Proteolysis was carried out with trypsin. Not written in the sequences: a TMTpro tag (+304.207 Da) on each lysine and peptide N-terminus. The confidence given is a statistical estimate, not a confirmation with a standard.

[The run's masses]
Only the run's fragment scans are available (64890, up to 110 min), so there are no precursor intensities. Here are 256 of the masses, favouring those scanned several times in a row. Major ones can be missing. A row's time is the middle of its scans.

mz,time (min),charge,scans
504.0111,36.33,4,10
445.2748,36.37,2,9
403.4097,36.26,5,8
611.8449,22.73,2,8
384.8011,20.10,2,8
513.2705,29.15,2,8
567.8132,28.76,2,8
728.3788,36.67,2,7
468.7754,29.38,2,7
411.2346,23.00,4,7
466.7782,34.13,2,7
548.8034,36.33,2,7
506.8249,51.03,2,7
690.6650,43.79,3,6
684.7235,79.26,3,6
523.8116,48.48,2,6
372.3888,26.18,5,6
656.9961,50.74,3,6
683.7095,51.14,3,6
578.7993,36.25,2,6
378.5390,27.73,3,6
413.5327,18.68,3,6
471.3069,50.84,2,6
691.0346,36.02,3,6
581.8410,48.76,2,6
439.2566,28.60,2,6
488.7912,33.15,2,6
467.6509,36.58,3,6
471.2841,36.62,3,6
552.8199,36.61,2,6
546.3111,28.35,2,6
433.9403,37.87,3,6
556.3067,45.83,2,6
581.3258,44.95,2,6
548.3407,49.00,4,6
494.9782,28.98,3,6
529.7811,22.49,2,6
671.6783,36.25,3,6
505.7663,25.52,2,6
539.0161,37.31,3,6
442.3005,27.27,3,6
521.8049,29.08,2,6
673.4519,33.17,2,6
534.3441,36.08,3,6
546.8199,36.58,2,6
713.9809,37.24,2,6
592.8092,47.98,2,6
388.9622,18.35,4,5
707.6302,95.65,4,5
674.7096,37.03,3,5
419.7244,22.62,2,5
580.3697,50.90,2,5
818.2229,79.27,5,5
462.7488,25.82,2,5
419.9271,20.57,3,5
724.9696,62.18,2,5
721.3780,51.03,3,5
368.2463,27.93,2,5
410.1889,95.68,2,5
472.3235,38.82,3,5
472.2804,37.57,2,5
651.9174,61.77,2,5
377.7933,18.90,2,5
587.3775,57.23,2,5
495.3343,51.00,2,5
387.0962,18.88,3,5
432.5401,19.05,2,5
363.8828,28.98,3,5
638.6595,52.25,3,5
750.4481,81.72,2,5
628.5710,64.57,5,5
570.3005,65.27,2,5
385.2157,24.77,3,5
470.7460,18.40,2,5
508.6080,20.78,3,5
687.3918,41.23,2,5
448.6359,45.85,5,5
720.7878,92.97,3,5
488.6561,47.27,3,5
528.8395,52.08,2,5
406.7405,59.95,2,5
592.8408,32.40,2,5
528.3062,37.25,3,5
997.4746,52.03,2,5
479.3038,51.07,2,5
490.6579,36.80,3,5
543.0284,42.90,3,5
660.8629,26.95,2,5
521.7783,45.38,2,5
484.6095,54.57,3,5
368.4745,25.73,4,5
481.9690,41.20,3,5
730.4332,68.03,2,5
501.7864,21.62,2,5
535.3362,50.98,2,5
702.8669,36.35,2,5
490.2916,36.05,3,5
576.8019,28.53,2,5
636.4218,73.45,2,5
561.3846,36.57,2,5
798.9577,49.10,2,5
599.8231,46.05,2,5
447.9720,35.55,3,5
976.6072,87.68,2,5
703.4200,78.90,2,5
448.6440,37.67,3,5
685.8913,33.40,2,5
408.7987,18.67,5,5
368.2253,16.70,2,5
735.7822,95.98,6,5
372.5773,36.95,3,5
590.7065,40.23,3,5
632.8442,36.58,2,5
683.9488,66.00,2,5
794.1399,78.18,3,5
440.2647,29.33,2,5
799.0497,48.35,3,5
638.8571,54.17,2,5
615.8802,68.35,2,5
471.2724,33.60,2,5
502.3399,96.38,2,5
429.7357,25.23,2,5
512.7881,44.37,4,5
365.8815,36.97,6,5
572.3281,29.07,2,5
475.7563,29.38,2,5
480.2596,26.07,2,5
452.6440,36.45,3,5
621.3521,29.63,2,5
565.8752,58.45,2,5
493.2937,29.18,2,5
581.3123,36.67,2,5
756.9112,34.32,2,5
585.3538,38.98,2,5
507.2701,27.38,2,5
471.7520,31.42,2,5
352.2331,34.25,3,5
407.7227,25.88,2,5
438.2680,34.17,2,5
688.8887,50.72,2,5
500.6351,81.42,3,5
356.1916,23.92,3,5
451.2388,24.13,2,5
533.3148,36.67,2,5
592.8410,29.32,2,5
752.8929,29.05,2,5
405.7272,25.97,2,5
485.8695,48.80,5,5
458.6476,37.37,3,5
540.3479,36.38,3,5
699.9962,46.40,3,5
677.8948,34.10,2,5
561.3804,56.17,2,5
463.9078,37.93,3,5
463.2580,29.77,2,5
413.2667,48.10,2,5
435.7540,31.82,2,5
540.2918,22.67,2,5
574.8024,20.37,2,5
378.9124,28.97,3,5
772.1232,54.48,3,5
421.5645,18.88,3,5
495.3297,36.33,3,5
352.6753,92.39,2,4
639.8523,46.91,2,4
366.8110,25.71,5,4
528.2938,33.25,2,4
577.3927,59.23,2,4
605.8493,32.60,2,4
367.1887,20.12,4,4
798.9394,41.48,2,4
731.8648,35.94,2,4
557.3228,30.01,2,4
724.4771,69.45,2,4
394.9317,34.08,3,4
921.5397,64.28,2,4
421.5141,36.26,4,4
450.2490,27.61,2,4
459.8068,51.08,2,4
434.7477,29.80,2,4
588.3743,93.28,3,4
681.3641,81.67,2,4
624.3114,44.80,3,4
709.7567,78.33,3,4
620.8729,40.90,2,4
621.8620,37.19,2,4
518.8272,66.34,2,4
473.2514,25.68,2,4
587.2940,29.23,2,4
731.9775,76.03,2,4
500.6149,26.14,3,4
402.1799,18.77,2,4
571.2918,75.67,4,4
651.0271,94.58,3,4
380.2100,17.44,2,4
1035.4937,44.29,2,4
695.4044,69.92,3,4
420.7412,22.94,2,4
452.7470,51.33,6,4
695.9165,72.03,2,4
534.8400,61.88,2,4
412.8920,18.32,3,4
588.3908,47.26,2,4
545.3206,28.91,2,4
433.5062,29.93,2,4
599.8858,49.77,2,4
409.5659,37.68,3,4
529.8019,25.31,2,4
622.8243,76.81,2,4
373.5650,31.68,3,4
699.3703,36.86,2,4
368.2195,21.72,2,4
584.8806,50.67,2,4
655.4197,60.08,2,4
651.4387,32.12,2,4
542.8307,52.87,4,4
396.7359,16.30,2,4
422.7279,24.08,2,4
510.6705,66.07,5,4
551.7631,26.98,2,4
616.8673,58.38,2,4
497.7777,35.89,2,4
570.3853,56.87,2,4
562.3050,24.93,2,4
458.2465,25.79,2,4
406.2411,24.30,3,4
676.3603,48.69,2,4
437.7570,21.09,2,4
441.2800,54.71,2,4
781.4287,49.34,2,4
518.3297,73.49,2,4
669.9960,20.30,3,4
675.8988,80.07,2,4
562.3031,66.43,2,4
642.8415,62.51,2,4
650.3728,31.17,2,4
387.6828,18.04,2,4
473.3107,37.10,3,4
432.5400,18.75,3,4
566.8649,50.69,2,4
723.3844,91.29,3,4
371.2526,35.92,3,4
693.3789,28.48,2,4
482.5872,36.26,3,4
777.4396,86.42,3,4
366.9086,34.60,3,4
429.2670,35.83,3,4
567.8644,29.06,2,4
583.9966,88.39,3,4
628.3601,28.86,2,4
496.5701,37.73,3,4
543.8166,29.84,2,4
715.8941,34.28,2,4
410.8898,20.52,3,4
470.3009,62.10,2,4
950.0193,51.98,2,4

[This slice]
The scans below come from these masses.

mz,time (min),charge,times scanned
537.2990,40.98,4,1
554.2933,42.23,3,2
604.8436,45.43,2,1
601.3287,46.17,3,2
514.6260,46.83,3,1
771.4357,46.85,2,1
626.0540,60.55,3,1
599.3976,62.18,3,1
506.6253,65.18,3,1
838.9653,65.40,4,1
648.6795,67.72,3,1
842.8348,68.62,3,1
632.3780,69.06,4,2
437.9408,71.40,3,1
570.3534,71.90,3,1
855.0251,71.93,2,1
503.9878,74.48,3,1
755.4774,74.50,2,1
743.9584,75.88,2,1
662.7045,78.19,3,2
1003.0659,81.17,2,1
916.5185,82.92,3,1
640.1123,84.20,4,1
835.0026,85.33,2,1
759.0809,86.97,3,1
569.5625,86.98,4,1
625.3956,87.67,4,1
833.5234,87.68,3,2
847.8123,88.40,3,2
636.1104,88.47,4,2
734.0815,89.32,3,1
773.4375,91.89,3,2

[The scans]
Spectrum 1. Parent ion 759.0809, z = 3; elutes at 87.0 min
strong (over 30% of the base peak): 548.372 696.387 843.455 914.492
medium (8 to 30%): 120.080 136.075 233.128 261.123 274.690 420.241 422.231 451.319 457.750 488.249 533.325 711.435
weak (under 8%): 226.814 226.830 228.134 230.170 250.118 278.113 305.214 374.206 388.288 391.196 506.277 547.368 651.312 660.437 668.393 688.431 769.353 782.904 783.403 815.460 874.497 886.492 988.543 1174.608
Best candidate: DIYFAPYLNYYPK 0.99
Peak assignments: [(120.080, "Imm-F"), (136.075, "Imm-Y"), (228.134, "int(LN)"), (233.128, "int(PY-CO)"), (250.118, "int(NY-CO)"), (261.123, "int(PY)"), (274.690, "y2 2+"), (278.113, "int(NY)"), (305.214, "cleaved tag"), (374.206, "int(PYL)"), (391.196, "int(YLN)"), (420.241, "b1"), (451.319, "y1"), (488.249, "int(PYLN)"), (533.325, "b2"), (548.372, "y2"), (651.312, "int(PYLNY)"), (668.393, "a3"), (696.387, "b3"), (711.435, "y3"), (815.460, "a4"), (843.455, "b4"), (874.497, "y4"), (886.492, "a5"), (914.492, "b5"), (988.543, "y5"), (1174.608, "b7")]

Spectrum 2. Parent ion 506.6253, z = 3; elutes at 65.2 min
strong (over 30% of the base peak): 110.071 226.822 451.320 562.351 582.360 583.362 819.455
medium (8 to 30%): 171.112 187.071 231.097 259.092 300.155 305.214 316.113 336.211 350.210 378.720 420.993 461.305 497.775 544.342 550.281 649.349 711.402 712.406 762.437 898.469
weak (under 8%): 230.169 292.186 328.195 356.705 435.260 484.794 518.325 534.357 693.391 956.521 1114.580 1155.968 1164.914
Best candidate: VGTHGIVMMIR 0.99
Peak assignments: [(110.071, "Imm-H"), (305.214, "cleaved tag"), (350.210, "b4 2+"), (378.720, "b5 2+"), (435.260, "b6 2+"), (461.305, "b2"), (484.794, "b7 2+"), (534.357, "a3"), (544.342, "b3-H2O"), (550.281, "y4"), (562.351, "b3"), (649.349, "y5"), (762.437, "y6"), (819.455, "y7"), (956.521, "y8"), (1114.580, "y10")]

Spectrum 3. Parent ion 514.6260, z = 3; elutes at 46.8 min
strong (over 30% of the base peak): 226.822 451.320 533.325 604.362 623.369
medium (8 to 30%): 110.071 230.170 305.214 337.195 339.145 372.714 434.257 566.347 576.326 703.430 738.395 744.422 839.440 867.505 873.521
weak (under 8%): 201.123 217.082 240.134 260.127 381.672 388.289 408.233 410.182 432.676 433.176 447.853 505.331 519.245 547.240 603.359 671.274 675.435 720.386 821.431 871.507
Best candidate: EVAVTDGDK 0.99
Peak assignments: [(201.123, "int(VT)"), (217.082, "int(TD)"), (305.214, "cleaved tag"), (434.257, "b1"), (451.320, "y1"), (505.331, "a2"), (533.325, "b2"), (566.347, "y2"), (604.362, "b3"), (623.369, "y3"), (675.435, "a4"), (703.430, "b4"), (720.386, "y4-H2O"), (738.395, "y4"), (821.431, "y5-H2O"), (839.440, "y5")]

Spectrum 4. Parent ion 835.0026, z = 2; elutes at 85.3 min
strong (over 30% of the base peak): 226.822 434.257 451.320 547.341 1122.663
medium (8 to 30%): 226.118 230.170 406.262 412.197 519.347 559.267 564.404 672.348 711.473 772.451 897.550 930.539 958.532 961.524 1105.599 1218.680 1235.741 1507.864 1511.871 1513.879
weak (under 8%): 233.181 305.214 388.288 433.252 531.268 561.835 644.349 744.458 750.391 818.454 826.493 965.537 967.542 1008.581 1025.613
Best candidate: EIPQWFIK 0.99
Peak assignments: [(226.118, "int(PQ)"), (305.214, "cleaved tag"), (406.262, "a1"), (412.197, "int(PQW)"), (434.257, "b1"), (451.320, "y1"), (519.347, "a2"), (547.341, "b2"), (559.267, "int(PQWF)"), (561.835, "y6 2+"), (564.404, "y2"), (672.348, "int(PQWFI)"), (711.473, "y3"), (744.458, "a4"), (772.451, "b4"), (826.493, "precursor-NH3 2+"), (897.550, "y4"), (930.539, "a5"), (958.532, "b5"), (1008.581, "y5-NH3"), (1025.613, "y5"), (1105.599, "b6"), (1122.663, "y6"), (1218.680, "b7"), (1235.741, "y7")]

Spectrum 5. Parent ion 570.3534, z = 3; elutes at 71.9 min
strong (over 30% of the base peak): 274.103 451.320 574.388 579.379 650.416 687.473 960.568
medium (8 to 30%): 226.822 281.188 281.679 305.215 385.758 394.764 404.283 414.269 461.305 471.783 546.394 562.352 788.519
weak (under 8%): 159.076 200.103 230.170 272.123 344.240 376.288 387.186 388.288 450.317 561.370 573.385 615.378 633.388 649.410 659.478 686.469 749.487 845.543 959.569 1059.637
Best candidate: VGLLTGDVAQK 0.99
Peak assignments: [(159.076, "int(TG)"), (200.103, "int(AQ)"), (272.123, "int(GDV)"), (274.103, "int(TGD)"), (281.679, "y2-NH3 2+"), (305.215, "cleaved tag"), (376.288, "a1"), (387.186, "int(LTGD)"), (404.283, "b1"), (451.320, "y1"), (461.305, "b2"), (546.394, "a3"), (561.370, "y2-H2O"), (562.352, "y2-NH3"), (574.388, "b3"), (579.379, "y2"), (633.388, "y3-NH3"), (650.416, "y3"), (659.478, "a4"), (687.473, "b4"), (749.487, "y4"), (788.519, "b5"), (845.543, "b6"), (960.568, "b7"), (1059.637, "b8")]

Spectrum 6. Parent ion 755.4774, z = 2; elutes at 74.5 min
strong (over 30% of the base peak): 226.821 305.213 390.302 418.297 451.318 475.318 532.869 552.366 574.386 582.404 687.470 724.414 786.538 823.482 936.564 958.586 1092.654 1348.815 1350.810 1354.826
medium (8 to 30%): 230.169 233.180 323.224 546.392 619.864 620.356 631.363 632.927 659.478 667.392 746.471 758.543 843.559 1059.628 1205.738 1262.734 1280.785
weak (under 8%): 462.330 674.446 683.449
Best candidate: LGVLVGDTK 0.99
Peak assignments: [(305.213, "cleaved tag"), (390.302, "a1"), (418.297, "b1"), (451.318, "y1"), (475.318, "b2"), (546.392, "a3"), (552.366, "y2"), (574.386, "b3"), (659.478, "a4"), (667.392, "y3"), (687.470, "b4"), (724.414, "y4"), (746.471, "precursor-H2O 2+"), (758.543, "a5"), (786.538, "b5"), (823.482, "y5"), (843.559, "b6"), (936.564, "y6"), (958.586, "b7"), (1059.628, "b8"), (1092.654, "y8")]

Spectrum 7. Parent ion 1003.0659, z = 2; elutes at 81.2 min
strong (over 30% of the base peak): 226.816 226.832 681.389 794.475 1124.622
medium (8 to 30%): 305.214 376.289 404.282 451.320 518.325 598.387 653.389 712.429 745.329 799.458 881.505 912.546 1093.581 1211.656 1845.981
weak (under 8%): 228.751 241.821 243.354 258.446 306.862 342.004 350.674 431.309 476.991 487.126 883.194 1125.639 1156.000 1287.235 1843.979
Best candidate: VNYLSPDLSNFK 0.99
Peak assignments: [(305.214, "cleaved tag"), (376.289, "a1"), (404.282, "b1"), (451.320, "y1"), (518.325, "b2"), (598.387, "y2"), (653.389, "a3"), (681.389, "b3"), (712.429, "y3"), (794.475, "b4"), (799.458, "y4"), (881.505, "b5"), (912.546, "y5"), (1093.581, "b7"), (1124.622, "y7"), (1211.656, "y8")]

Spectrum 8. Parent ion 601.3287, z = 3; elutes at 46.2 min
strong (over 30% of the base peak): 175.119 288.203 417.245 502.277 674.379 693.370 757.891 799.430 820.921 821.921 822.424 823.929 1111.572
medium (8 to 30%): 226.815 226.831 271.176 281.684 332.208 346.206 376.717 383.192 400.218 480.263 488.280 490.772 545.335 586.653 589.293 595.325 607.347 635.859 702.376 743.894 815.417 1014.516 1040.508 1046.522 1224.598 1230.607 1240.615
Best candidate: TREPGGTPLGDEIR 0.99
Peak assignments: [(175.119, "y1"), (271.176, "y2-NH3"), (281.684, "b2 2+"), (288.203, "y2"), (346.206, "b3 2+"), (383.192, "int(PLGD)"), (400.218, "y7 2+"), (417.245, "y3"), (502.277, "b7 2+"), (545.335, "b2-NH3"), (589.293, "y5"), (595.325, "precursor-H2O 3+"), (607.347, "b9 2+"), (635.859, "b10 2+"), (674.379, "b3-NH3"), (693.370, "b11 2+"), (702.376, "y6"), (757.891, "b12 2+"), (799.430, "y7"), (1014.516, "y10"), (1111.572, "y11"), (1240.615, "y12")]

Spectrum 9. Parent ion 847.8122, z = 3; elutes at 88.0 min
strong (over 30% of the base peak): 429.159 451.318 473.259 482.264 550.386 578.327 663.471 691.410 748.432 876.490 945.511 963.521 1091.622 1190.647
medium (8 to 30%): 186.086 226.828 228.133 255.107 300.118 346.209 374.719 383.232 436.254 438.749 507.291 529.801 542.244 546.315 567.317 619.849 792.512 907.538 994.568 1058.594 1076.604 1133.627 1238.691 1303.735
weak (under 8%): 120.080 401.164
Best candidate: MAALGQSIGGIFPSDEIVK 0.99
Peak assignments: [(120.080, "Imm-F"), (186.086, "int(GQ)"), (228.133, "int(IGG)"), (300.118, "int(PSD)"), (429.159, "int(PSDE)"), (436.254, "b1"), (451.318, "y1"), (507.291, "b2"), (542.244, "int(PSDEI)"), (546.315, "y7 2+"), (550.386, "y2"), (578.327, "b3"), (619.849, "y8 2+"), (663.471, "y3"), (691.410, "b4"), (748.432, "b5"), (792.512, "y4"), (876.490, "b6"), (907.538, "y5"), (945.511, "b7-H2O"), (963.521, "b7"), (994.568, "y6"), (1058.594, "b8-H2O"), (1076.604, "b8"), (1091.622, "y7"), (1133.627, "b9"), (1190.647, "b10"), (1238.691, "y8"), (1303.735, "b11")]

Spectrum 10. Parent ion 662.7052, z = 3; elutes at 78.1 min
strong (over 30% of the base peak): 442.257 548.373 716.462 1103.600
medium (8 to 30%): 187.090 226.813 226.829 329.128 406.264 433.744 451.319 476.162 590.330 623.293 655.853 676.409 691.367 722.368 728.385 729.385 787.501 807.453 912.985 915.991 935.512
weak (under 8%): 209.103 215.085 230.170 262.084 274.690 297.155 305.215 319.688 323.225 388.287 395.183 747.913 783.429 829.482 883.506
Best candidate: RHGLDPAQMALAFVR 0.99
Peak assignments: [(297.155, "int(PAQ)"), (305.215, "cleaved tag"), (319.688, "b3-NH3 2+"), (433.744, "b5-NH3 2+"), (442.257, "b5 2+"), (590.330, "b8 2+"), (655.853, "b9 2+"), (676.409, "y6"), (691.367, "b10 2+"), (747.913, "b11 2+"), (783.429, "b12 2+"), (807.453, "y7"), (883.506, "b5"), (935.512, "y8"), (1103.600, "y10")]

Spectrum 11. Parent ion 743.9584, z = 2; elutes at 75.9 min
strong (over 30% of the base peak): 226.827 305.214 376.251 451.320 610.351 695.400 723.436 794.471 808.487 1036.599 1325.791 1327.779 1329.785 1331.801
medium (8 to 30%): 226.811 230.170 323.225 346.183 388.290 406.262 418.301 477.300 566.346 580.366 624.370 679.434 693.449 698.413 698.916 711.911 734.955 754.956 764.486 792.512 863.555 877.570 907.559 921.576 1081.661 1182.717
Best candidate: ATFALIDK 0.95
Peak assignments: [(305.214, "cleaved tag"), (376.251, "b1"), (451.320, "y1"), (477.300, "b2"), (566.346, "y2"), (624.370, "b3"), (679.434, "y3"), (695.400, "b4"), (734.955, "precursor-H2O 2+"), (792.512, "y4"), (808.487, "b5"), (863.555, "y5"), (921.576, "b6"), (1036.599, "b7")]

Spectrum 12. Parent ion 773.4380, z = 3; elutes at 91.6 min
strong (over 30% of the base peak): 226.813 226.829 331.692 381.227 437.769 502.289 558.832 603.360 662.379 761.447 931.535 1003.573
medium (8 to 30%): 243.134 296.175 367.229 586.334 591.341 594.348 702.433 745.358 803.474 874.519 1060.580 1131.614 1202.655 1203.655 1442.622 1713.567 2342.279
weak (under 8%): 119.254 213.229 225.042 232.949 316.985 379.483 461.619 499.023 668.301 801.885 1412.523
Best candidate: SAQAVIELAAEGATVPFIAR 0.99
Peak assignments: [(243.134, "int(IE)"), (586.334, "y5-NH3"), (591.341, "b3"), (603.360, "y5"), (662.379, "b4"), (702.433, "y6"), (761.447, "b5"), (803.474, "y7"), (931.535, "y9"), (1003.573, "b7"), (1060.580, "y10"), (1131.614, "y11"), (1202.655, "y12"), (1203.655, "y12 iso1")]

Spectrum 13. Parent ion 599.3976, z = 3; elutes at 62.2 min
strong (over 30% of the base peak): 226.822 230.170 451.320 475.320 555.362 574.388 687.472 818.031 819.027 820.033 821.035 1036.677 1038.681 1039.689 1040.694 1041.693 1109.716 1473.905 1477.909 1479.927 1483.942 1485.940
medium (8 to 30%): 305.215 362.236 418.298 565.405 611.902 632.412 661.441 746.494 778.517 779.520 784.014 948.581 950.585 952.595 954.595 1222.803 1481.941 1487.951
Best candidate: GIVLPEKK 0.99
Peak assignments: [(305.215, "cleaved tag"), (362.236, "b1"), (451.320, "y1"), (475.320, "b2"), (555.362, "y4 2+"), (574.388, "b3"), (611.902, "y5 2+"), (661.441, "y6 2+"), (687.472, "b4"), (1109.716, "y4"), (1222.803, "y5")]

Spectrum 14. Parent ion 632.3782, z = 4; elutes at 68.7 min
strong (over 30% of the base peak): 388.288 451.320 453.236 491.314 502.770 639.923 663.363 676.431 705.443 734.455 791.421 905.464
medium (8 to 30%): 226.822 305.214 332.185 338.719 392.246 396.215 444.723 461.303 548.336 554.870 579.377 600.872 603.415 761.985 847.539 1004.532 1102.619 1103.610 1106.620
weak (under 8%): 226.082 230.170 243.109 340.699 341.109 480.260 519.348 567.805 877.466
Best candidate: SVGDQNVIMGLKPQK 0.75; alternatively SVGDQNVIMGIKPQK 0.25
Mass alone cannot separate the I and L versions.
Peak assignments under the best match: [(243.109, "int(QN)"), (305.214, "cleaved tag"), (338.719, "y3 2+"), (392.246, "b1"), (451.320, "y1"), (491.314, "b2"), (548.336, "b3"), (554.870, "y4 2+"), (579.377, "y2"), (603.415, "int(GLK)"), (639.923, "y6 2+"), (663.363, "b4"), (676.431, "y3"), (705.443, "y7 2+"), (734.455, "int(MGLK)"), (761.985, "y8 2+"), (791.421, "b5"), (877.466, "a6"), (905.464, "b6"), (1004.532, "b7")]

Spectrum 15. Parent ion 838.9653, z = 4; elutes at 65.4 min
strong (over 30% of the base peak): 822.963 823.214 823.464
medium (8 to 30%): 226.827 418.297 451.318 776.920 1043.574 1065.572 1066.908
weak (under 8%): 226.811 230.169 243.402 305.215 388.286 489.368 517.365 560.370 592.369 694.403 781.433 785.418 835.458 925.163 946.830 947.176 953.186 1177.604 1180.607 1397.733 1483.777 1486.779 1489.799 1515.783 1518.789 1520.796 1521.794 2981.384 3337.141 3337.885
Best candidate: LVSM[+15.9949]KPEYLDRPVNTGFSGGEK 0.90
Peak assignments: [(305.215, "cleaved tag"), (418.297, "b1"), (451.318, "y1"), (489.368, "a2"), (517.365, "b2"), (592.369, "b5 2+"), (694.403, "y4"), (776.920, "y12 2+"), (781.433, "y5"), (822.963, "precursor-CH4SO 4+"), (823.214, "precursor-CH4SO 4+ iso1"), (823.464, "precursor-CH4SO 4+ iso2"), (925.163, "b20 3+")]

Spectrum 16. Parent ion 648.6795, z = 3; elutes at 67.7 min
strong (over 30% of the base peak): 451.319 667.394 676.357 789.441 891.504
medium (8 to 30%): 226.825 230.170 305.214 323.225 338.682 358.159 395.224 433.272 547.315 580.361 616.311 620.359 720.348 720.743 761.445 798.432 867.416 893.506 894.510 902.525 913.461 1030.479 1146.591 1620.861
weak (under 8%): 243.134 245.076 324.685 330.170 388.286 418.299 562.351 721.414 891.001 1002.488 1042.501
Best candidate: QNELIEDMSEK 0.99
Peak assignments: [(243.134, "int(EL)"), (245.076, "int(ED)"), (305.214, "cleaved tag"), (358.159, "int(IED)"), (433.272, "b1"), (451.319, "y1"), (547.315, "b2"), (562.351, "y2-H2O"), (580.361, "y2"), (667.394, "y3"), (676.357, "b3"), (761.445, "a4"), (789.441, "b4"), (798.432, "y4"), (902.525, "b5"), (913.461, "y5"), (1042.501, "y6"), (1146.591, "b7")]

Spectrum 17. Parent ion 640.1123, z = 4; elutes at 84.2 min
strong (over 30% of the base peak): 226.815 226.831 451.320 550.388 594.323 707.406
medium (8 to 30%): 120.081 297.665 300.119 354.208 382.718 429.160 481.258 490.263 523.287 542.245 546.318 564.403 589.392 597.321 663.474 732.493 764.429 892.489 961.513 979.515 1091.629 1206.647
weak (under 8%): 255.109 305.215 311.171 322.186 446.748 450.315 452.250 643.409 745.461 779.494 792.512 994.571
Relative to scan 9, the neutral mass is about 16.01 Da heavier. The peaks in common include scan 9's y1, y2, y3, y4, y6, y7 and y7 2+. Moved by the same mass: scan 9's b1 to 452.250, b2 to 523.287, b3 to 594.323, b4 to 707.406, b5 to 764.429.
Best candidate: M[+15.9949]AALGQSIGGIFPSDEIVK 0.99
Peak assignments: [(120.081, "Imm-F"), (300.119, "int(PSD)"), (305.215, "cleaved tag"), (429.160, "int(PSDE)"), (451.320, "y1"), (452.250, "b1"), (523.287, "b2"), (542.245, "int(PSDEI)"), (546.318, "y7 2+"), (550.388, "y2"), (594.323, "b3"), (643.409, "b4-CH4SO"), (663.474, "y3"), (707.406, "b4"), (764.429, "b5"), (792.512, "y4"), (892.489, "b6"), (961.513, "b7-H2O"), (979.515, "b7"), (994.571, "y6"), (1091.629, "y7"), (1206.647, "b10")]

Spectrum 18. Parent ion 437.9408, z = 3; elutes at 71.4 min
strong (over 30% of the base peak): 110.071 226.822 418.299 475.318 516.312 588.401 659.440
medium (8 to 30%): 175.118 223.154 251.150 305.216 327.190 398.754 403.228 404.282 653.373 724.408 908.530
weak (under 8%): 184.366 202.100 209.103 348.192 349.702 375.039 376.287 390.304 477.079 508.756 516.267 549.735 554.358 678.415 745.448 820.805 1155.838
Best candidate: VALAHLLN[+0.9840]R 0.95
Peak assignments: [(110.071, "Imm-H"), (175.118, "y1"), (209.103, "int(AH)"), (223.154, "int(HL-CO)"), (251.150, "int(HL)"), (305.216, "cleaved tag"), (327.190, "y5 2+"), (376.287, "a1"), (398.754, "b5 2+"), (403.228, "y3"), (404.282, "b1"), (475.318, "b2"), (516.312, "y4"), (588.401, "b3"), (653.373, "y5"), (659.440, "b4"), (724.408, "y6"), (908.530, "y8")]

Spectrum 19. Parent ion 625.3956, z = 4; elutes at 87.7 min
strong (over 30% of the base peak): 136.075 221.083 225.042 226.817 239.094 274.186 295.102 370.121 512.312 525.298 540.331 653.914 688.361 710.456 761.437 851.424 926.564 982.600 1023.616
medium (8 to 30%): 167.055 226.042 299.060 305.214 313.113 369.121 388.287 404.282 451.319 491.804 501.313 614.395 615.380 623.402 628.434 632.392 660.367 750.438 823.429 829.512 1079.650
Best candidate: VIDEIKLPPGTIIGAVVR 0.99
Peak assignments: [(274.186, "y2"), (305.214, "cleaved tag"), (404.282, "b1"), (491.804, "y10 2+"), (501.313, "y5"), (540.331, "y11 2+"), (614.395, "y6"), (632.392, "b3"), (653.914, "b6 2+"), (710.456, "b7 2+"), (761.437, "b4"), (982.600, "y10"), (1079.650, "y11")]
Likely interfering peptide: GYYYPPTLLLDVR/3 at m/z 625.35, with b2 525.298, y5 615.380, b3 688.361, y7 829.512, b4 851.424, y8 926.564, y9 1023.616

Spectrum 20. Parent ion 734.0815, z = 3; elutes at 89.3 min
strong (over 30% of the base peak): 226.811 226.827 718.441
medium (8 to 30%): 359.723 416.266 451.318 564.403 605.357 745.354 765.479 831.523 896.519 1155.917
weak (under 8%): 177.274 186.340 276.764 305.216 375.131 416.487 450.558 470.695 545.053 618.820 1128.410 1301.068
Best candidate: GGSVLIMENVMSNLK 0.99
Peak assignments: [(305.216, "cleaved tag"), (375.131, "int(MEN)"), (451.318, "y1"), (564.403, "y2"), (605.357, "b4"), (718.441, "b5"), (765.479, "y4"), (831.523, "b6"), (896.519, "y5")]

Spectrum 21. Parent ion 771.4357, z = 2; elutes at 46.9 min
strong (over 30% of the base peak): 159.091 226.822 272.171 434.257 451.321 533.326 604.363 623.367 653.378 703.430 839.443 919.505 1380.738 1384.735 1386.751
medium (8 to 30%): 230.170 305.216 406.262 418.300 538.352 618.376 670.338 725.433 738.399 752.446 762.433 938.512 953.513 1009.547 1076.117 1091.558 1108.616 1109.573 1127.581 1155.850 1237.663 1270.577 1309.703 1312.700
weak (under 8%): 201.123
Same neutral mass as scan 3, at another charge and at about the same time. The peaks in common include that scan's b1, b2, b3, b4, y1, y3, y4 and y5.
Best candidate: EVAVTDGDK 0.99
Peak assignments: [(201.123, "int(VT)"), (305.216, "cleaved tag"), (406.262, "a1"), (434.257, "b1"), (451.321, "y1"), (533.326, "b2"), (604.363, "b3"), (623.367, "y3"), (703.430, "b4"), (738.399, "y4"), (762.433, "precursor-H2O 2+"), (839.443, "y5"), (919.505, "b6"), (938.512, "y6"), (1009.547, "y7"), (1091.558, "b8"), (1108.616, "y8")]

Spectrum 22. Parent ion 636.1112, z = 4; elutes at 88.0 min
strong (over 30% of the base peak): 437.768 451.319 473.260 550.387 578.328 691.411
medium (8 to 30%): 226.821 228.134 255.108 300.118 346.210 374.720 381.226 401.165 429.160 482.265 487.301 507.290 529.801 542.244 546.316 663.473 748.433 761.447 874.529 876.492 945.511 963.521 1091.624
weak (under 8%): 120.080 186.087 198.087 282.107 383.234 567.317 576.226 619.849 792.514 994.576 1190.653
Same neutral mass as scan 9, in a different charge state and at about the same time. Shared peaks include scan 9's y1, y2, y3, y4, y6, y7, y7 2+ and y8 2+.
Best candidate: MAALGQSIGGIFPSDEIVK 0.99
Peak assignments: [(120.080, "Imm-F"), (186.087, "int(GQ)"), (228.134, "int(IGG)"), (282.107, "int(PSD-H2O)"), (300.118, "int(PSD)"), (429.160, "int(PSDE)"), (451.319, "y1"), (507.290, "b2"), (542.244, "int(PSDEI)"), (546.316, "y7 2+"), (550.387, "y2"), (578.328, "b3"), (619.849, "y8 2+"), (663.473, "y3"), (691.411, "b4"), (748.433, "b5"), (792.514, "y4"), (876.492, "b6"), (945.511, "b7-H2O"), (963.521, "b7"), (994.576, "y6"), (1091.624, "y7"), (1190.653, "b10")]

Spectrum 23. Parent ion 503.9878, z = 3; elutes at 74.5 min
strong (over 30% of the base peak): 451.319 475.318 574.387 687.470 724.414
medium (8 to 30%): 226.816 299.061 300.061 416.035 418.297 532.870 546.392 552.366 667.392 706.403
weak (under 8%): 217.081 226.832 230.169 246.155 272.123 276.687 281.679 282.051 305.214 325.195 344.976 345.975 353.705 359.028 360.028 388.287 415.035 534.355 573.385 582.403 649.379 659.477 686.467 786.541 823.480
Same neutral mass as scan 6, in a different charge state and at about the same time. The peaks in common include scan 6's b3, b4, b5, y1, y2, y3, y4 and y5.
Best candidate: LGVLVGDTK 0.99
Peak assignments: [(217.081, "int(DT)"), (272.123, "int(VGD)"), (276.687, "y2 2+"), (305.214, "cleaved tag"), (325.195, "y3-H2O 2+"), (353.705, "y4-H2O 2+"), (418.297, "b1"), (451.319, "y1"), (475.318, "b2"), (534.355, "y2-H2O"), (546.392, "a3"), (552.366, "y2"), (574.387, "b3"), (649.379, "y3-H2O"), (659.477, "a4"), (667.392, "y3"), (687.470, "b4"), (706.403, "y4-H2O"), (724.414, "y4"), (786.541, "b5"), (823.480, "y5")]

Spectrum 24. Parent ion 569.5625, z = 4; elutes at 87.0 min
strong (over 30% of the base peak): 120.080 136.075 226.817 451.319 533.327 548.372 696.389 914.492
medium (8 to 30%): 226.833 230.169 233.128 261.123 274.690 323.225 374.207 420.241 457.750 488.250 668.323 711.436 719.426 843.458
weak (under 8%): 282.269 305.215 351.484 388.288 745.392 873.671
Same neutral mass as scan 1, at another charge and at about the same time. Shared peaks include that scan's b2, b3, b4, b5, y1, y2, y2 2+ and y3.
Best candidate: DIYFAPYLNYYPK 0.99
Peak assignments: [(120.080, "Imm-F"), (136.075, "Imm-Y"), (233.128, "int(PY-CO)"), (261.123, "int(PY)"), (274.690, "y2 2+"), (305.215, "cleaved tag"), (374.207, "int(PYL)"), (420.241, "b1"), (451.319, "y1"), (488.250, "int(PYLN)"), (533.327, "b2"), (548.372, "y2"), (696.389, "b3"), (711.436, "y3"), (843.458, "b4"), (914.492, "b5")]

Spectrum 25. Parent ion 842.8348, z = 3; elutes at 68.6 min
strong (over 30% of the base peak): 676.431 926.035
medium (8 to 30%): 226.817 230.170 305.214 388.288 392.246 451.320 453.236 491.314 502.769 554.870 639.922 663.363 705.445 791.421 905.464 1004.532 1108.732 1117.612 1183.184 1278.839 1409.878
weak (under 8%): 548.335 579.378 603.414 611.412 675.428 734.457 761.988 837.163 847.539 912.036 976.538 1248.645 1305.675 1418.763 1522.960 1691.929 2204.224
Best candidate: SVGDQNVIMGLKPQK 0.75; alternatively SVGDQNVIMGIKPQK 0.25
Mass alone cannot separate the I and L versions.
Peak assignments under the best match: [(305.214, "cleaved tag"), (392.246, "b1"), (451.320, "y1"), (491.314, "b2"), (548.335, "b3"), (554.870, "y4 2+"), (579.378, "y2"), (603.414, "int(GLK)"), (611.412, "y5 2+"), (639.922, "y6 2+"), (663.363, "b4"), (676.431, "y3"), (705.445, "y7 2+"), (734.457, "int(MGLK)"), (761.988, "y8 2+"), (791.421, "b5"), (837.163, "precursor-NH3 3+"), (905.464, "b6"), (926.035, "b12 2+"), (976.538, "a7"), (1004.532, "b7"), (1108.732, "y4"), (1117.612, "b8"), (1248.645, "b9"), (1278.839, "y6"), (1305.675, "b10"), (1409.878, "y7"), (1418.763, "b11"), (1522.960, "y8")]

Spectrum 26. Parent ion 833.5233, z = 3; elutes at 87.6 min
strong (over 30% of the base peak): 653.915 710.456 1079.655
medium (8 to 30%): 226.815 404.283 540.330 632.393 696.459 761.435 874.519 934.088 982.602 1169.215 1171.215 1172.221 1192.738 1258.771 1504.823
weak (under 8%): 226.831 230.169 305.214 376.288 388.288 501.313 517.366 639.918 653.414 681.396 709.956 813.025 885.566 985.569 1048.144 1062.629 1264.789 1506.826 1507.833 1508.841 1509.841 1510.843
The same neutral mass as scan 19, in a different charge state and at about the same time. The peaks in common include that scan's b3, b4, b6 2+, b7 2+, y5, y10, y11 and y11 2+.
Best candidate: VIDEIKLPPGTIIGAVVR 0.99
Peak assignments: [(305.214, "cleaved tag"), (376.288, "a1"), (404.283, "b1"), (501.313, "y5"), (517.366, "b2"), (540.330, "y11 2+"), (632.393, "b3"), (653.915, "b6 2+"), (710.456, "b7 2+"), (761.435, "b4"), (813.025, "y13 2+"), (874.519, "b5"), (934.088, "y15 2+"), (982.602, "y10"), (1048.144, "y17 2+"), (1062.629, "y11-NH3"), (1079.655, "y11"), (1192.738, "y12")]

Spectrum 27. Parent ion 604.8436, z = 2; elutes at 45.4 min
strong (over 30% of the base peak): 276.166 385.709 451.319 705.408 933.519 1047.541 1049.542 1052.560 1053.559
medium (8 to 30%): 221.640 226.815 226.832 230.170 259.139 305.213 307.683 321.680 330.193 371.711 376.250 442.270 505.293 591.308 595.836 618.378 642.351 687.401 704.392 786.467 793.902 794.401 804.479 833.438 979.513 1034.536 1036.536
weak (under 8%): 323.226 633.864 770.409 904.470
Best candidate: AELSVETR 0.99
Peak assignments: [(259.139, "y2-NH3"), (276.166, "y2"), (305.213, "cleaved tag"), (376.250, "b1"), (505.293, "b2"), (591.308, "y5"), (595.836, "precursor-H2O 2+"), (618.378, "b3"), (687.401, "b4-H2O"), (704.392, "y6"), (705.408, "b4"), (786.467, "b5-H2O"), (804.479, "b5"), (833.438, "y7"), (933.519, "b6")]

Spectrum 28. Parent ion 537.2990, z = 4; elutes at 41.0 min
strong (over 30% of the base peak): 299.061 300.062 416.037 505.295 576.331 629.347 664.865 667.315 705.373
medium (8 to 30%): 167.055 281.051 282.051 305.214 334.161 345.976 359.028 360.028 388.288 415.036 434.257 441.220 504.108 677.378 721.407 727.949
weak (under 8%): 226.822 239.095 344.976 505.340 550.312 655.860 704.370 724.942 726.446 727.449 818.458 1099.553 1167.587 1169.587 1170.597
Best candidate: EAAEIAGTKPEHER 0.99
Peak assignments: [(305.214, "cleaved tag"), (334.161, "y5 2+"), (434.257, "b1"), (441.220, "y3"), (505.295, "b2"), (550.312, "y6 2+"), (576.331, "b3"), (629.347, "y8 2+"), (655.860, "y9-H2O 2+"), (664.865, "y9 2+"), (667.315, "y5"), (677.378, "a4"), (705.373, "b4"), (721.407, "y10 2+"), (818.458, "b5")]

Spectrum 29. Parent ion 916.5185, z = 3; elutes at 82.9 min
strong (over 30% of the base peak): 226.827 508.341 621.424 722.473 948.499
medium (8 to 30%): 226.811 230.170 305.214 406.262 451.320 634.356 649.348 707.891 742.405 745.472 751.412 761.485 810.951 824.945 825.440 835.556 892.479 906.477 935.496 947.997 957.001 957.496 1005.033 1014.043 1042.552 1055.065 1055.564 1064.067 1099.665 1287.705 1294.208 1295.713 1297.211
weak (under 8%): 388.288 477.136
Best candidate: TQDKGEFSFYTLTIGK 0.99
Peak assignments: [(305.214, "cleaved tag"), (406.262, "b1"), (451.320, "y1"), (508.341, "y2"), (621.424, "y3"), (634.356, "b6 2+"), (649.348, "b3"), (707.891, "b7 2+"), (722.473, "y4"), (742.405, "b8-H2O 2+"), (751.412, "b8 2+"), (824.945, "b9 2+"), (825.440, "y12-NH3 2+"), (835.556, "y5"), (906.477, "b10 2+"), (947.997, "b11-H2O 2+"), (948.499, "b11-H2O 2+ iso1"), (957.001, "b11 2+"), (957.496, "b11 2+ iso1"), (1005.033, "b12-NH3 2+"), (1055.065, "b13-H2O 2+"), (1055.564, "b13-H2O 2+ iso1"), (1064.067, "b13 2+"), (1099.665, "y7")]

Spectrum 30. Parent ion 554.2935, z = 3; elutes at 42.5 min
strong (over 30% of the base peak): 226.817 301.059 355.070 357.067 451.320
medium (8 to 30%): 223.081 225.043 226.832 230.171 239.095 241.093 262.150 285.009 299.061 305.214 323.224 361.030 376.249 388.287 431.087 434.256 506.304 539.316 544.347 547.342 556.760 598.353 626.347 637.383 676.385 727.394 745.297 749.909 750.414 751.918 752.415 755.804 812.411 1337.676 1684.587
Best candidate: AYSEGPDGEK 0.99
Peak assignments: [(305.214, "cleaved tag"), (376.249, "b1"), (451.320, "y1"), (539.316, "b2"), (598.353, "a3"), (626.347, "b3"), (637.383, "y3"), (752.415, "y4"), (812.411, "b5")]

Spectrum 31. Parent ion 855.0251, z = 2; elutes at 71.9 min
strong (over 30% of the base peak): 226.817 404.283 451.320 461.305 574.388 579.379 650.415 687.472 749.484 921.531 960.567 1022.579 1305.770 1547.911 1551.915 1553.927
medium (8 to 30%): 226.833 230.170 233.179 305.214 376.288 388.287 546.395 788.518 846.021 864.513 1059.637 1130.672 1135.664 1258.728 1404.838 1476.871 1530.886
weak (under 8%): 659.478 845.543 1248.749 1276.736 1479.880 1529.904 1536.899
The same neutral mass as scan 5, in a different charge state and at about the same time. Recurring here: scan 5's b5, b6, b7, b8, y1, y2, y3 and y4.
Best candidate: VGLLTGDVAQK 0.99
Peak assignments: [(305.214, "cleaved tag"), (376.288, "a1"), (404.283, "b1"), (451.320, "y1"), (461.305, "b2"), (546.395, "a3"), (574.388, "b3"), (579.379, "y2"), (650.415, "y3"), (659.478, "a4"), (687.472, "b4"), (749.484, "y4"), (788.518, "b5"), (845.543, "b6"), (846.021, "precursor-H2O 2+"), (864.513, "y5"), (921.531, "y6"), (960.567, "b7"), (1022.579, "y7"), (1059.637, "b8"), (1130.672, "b9"), (1135.664, "y8"), (1248.749, "y9"), (1258.728, "b10"), (1305.770, "y10")]

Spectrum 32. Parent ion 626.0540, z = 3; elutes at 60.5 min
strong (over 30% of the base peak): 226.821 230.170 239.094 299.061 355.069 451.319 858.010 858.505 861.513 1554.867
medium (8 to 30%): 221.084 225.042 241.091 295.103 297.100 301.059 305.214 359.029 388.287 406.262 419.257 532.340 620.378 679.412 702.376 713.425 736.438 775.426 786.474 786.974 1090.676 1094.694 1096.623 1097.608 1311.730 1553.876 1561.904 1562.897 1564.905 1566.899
Best candidate: NIENAFKK 0.90
Peak assignments: [(305.214, "cleaved tag"), (419.257, "b1"), (451.319, "y1"), (532.340, "b2"), (620.378, "precursor-NH3 3+"), (713.425, "b7 2+"), (775.426, "b4")]

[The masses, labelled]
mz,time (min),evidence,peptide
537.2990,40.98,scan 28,EAAEIAGTKPEHER
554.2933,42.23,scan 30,AYSEGPDGEK
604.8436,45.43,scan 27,AELSVETR
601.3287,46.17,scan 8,TREPGGTPLGDEIR
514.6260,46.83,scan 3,EVAVTDGDK
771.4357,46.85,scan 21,EVAVTDGDK
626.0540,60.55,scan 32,NIENAFKK
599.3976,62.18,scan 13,GIVLPEKK
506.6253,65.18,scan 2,VGTHGIVMMIR
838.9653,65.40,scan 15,LVSM[+15.9949]KPEYLDRPVNTGFSGGEK
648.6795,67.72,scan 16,QNELIEDMSEK
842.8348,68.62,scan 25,SVGDQNVIMGLKPQK (I or L uncertain)
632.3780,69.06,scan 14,SVGDQNVIMGLKPQK (I or L uncertain)
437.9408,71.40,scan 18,VALAHLLN[+0.9840]R
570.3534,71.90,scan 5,VGLLTGDVAQK
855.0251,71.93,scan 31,VGLLTGDVAQK
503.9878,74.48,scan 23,LGVLVGDTK
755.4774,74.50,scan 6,LGVLVGDTK
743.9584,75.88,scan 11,ATFALIDK
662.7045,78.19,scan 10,RHGLDPAQMALAFVR
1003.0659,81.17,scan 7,VNYLSPDLSNFK
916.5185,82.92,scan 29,TQDKGEFSFYTLTIGK
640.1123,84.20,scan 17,M[+15.9949]AALGQSIGGIFPSDEIVK
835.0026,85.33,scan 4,EIPQWFIK
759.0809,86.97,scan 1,DIYFAPYLNYYPK
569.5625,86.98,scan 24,DIYFAPYLNYYPK
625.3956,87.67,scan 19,VIDEIKLPPGTIIGAVVR
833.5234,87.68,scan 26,VIDEIKLPPGTIIGAVVR
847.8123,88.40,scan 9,MAALGQSIGGIFPSDEIVK
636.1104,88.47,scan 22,MAALGQSIGGIFPSDEIVK
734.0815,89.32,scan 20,GGSVLIMENVMSNLK
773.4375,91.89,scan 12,SAQAVIELAAEGATVPFIAR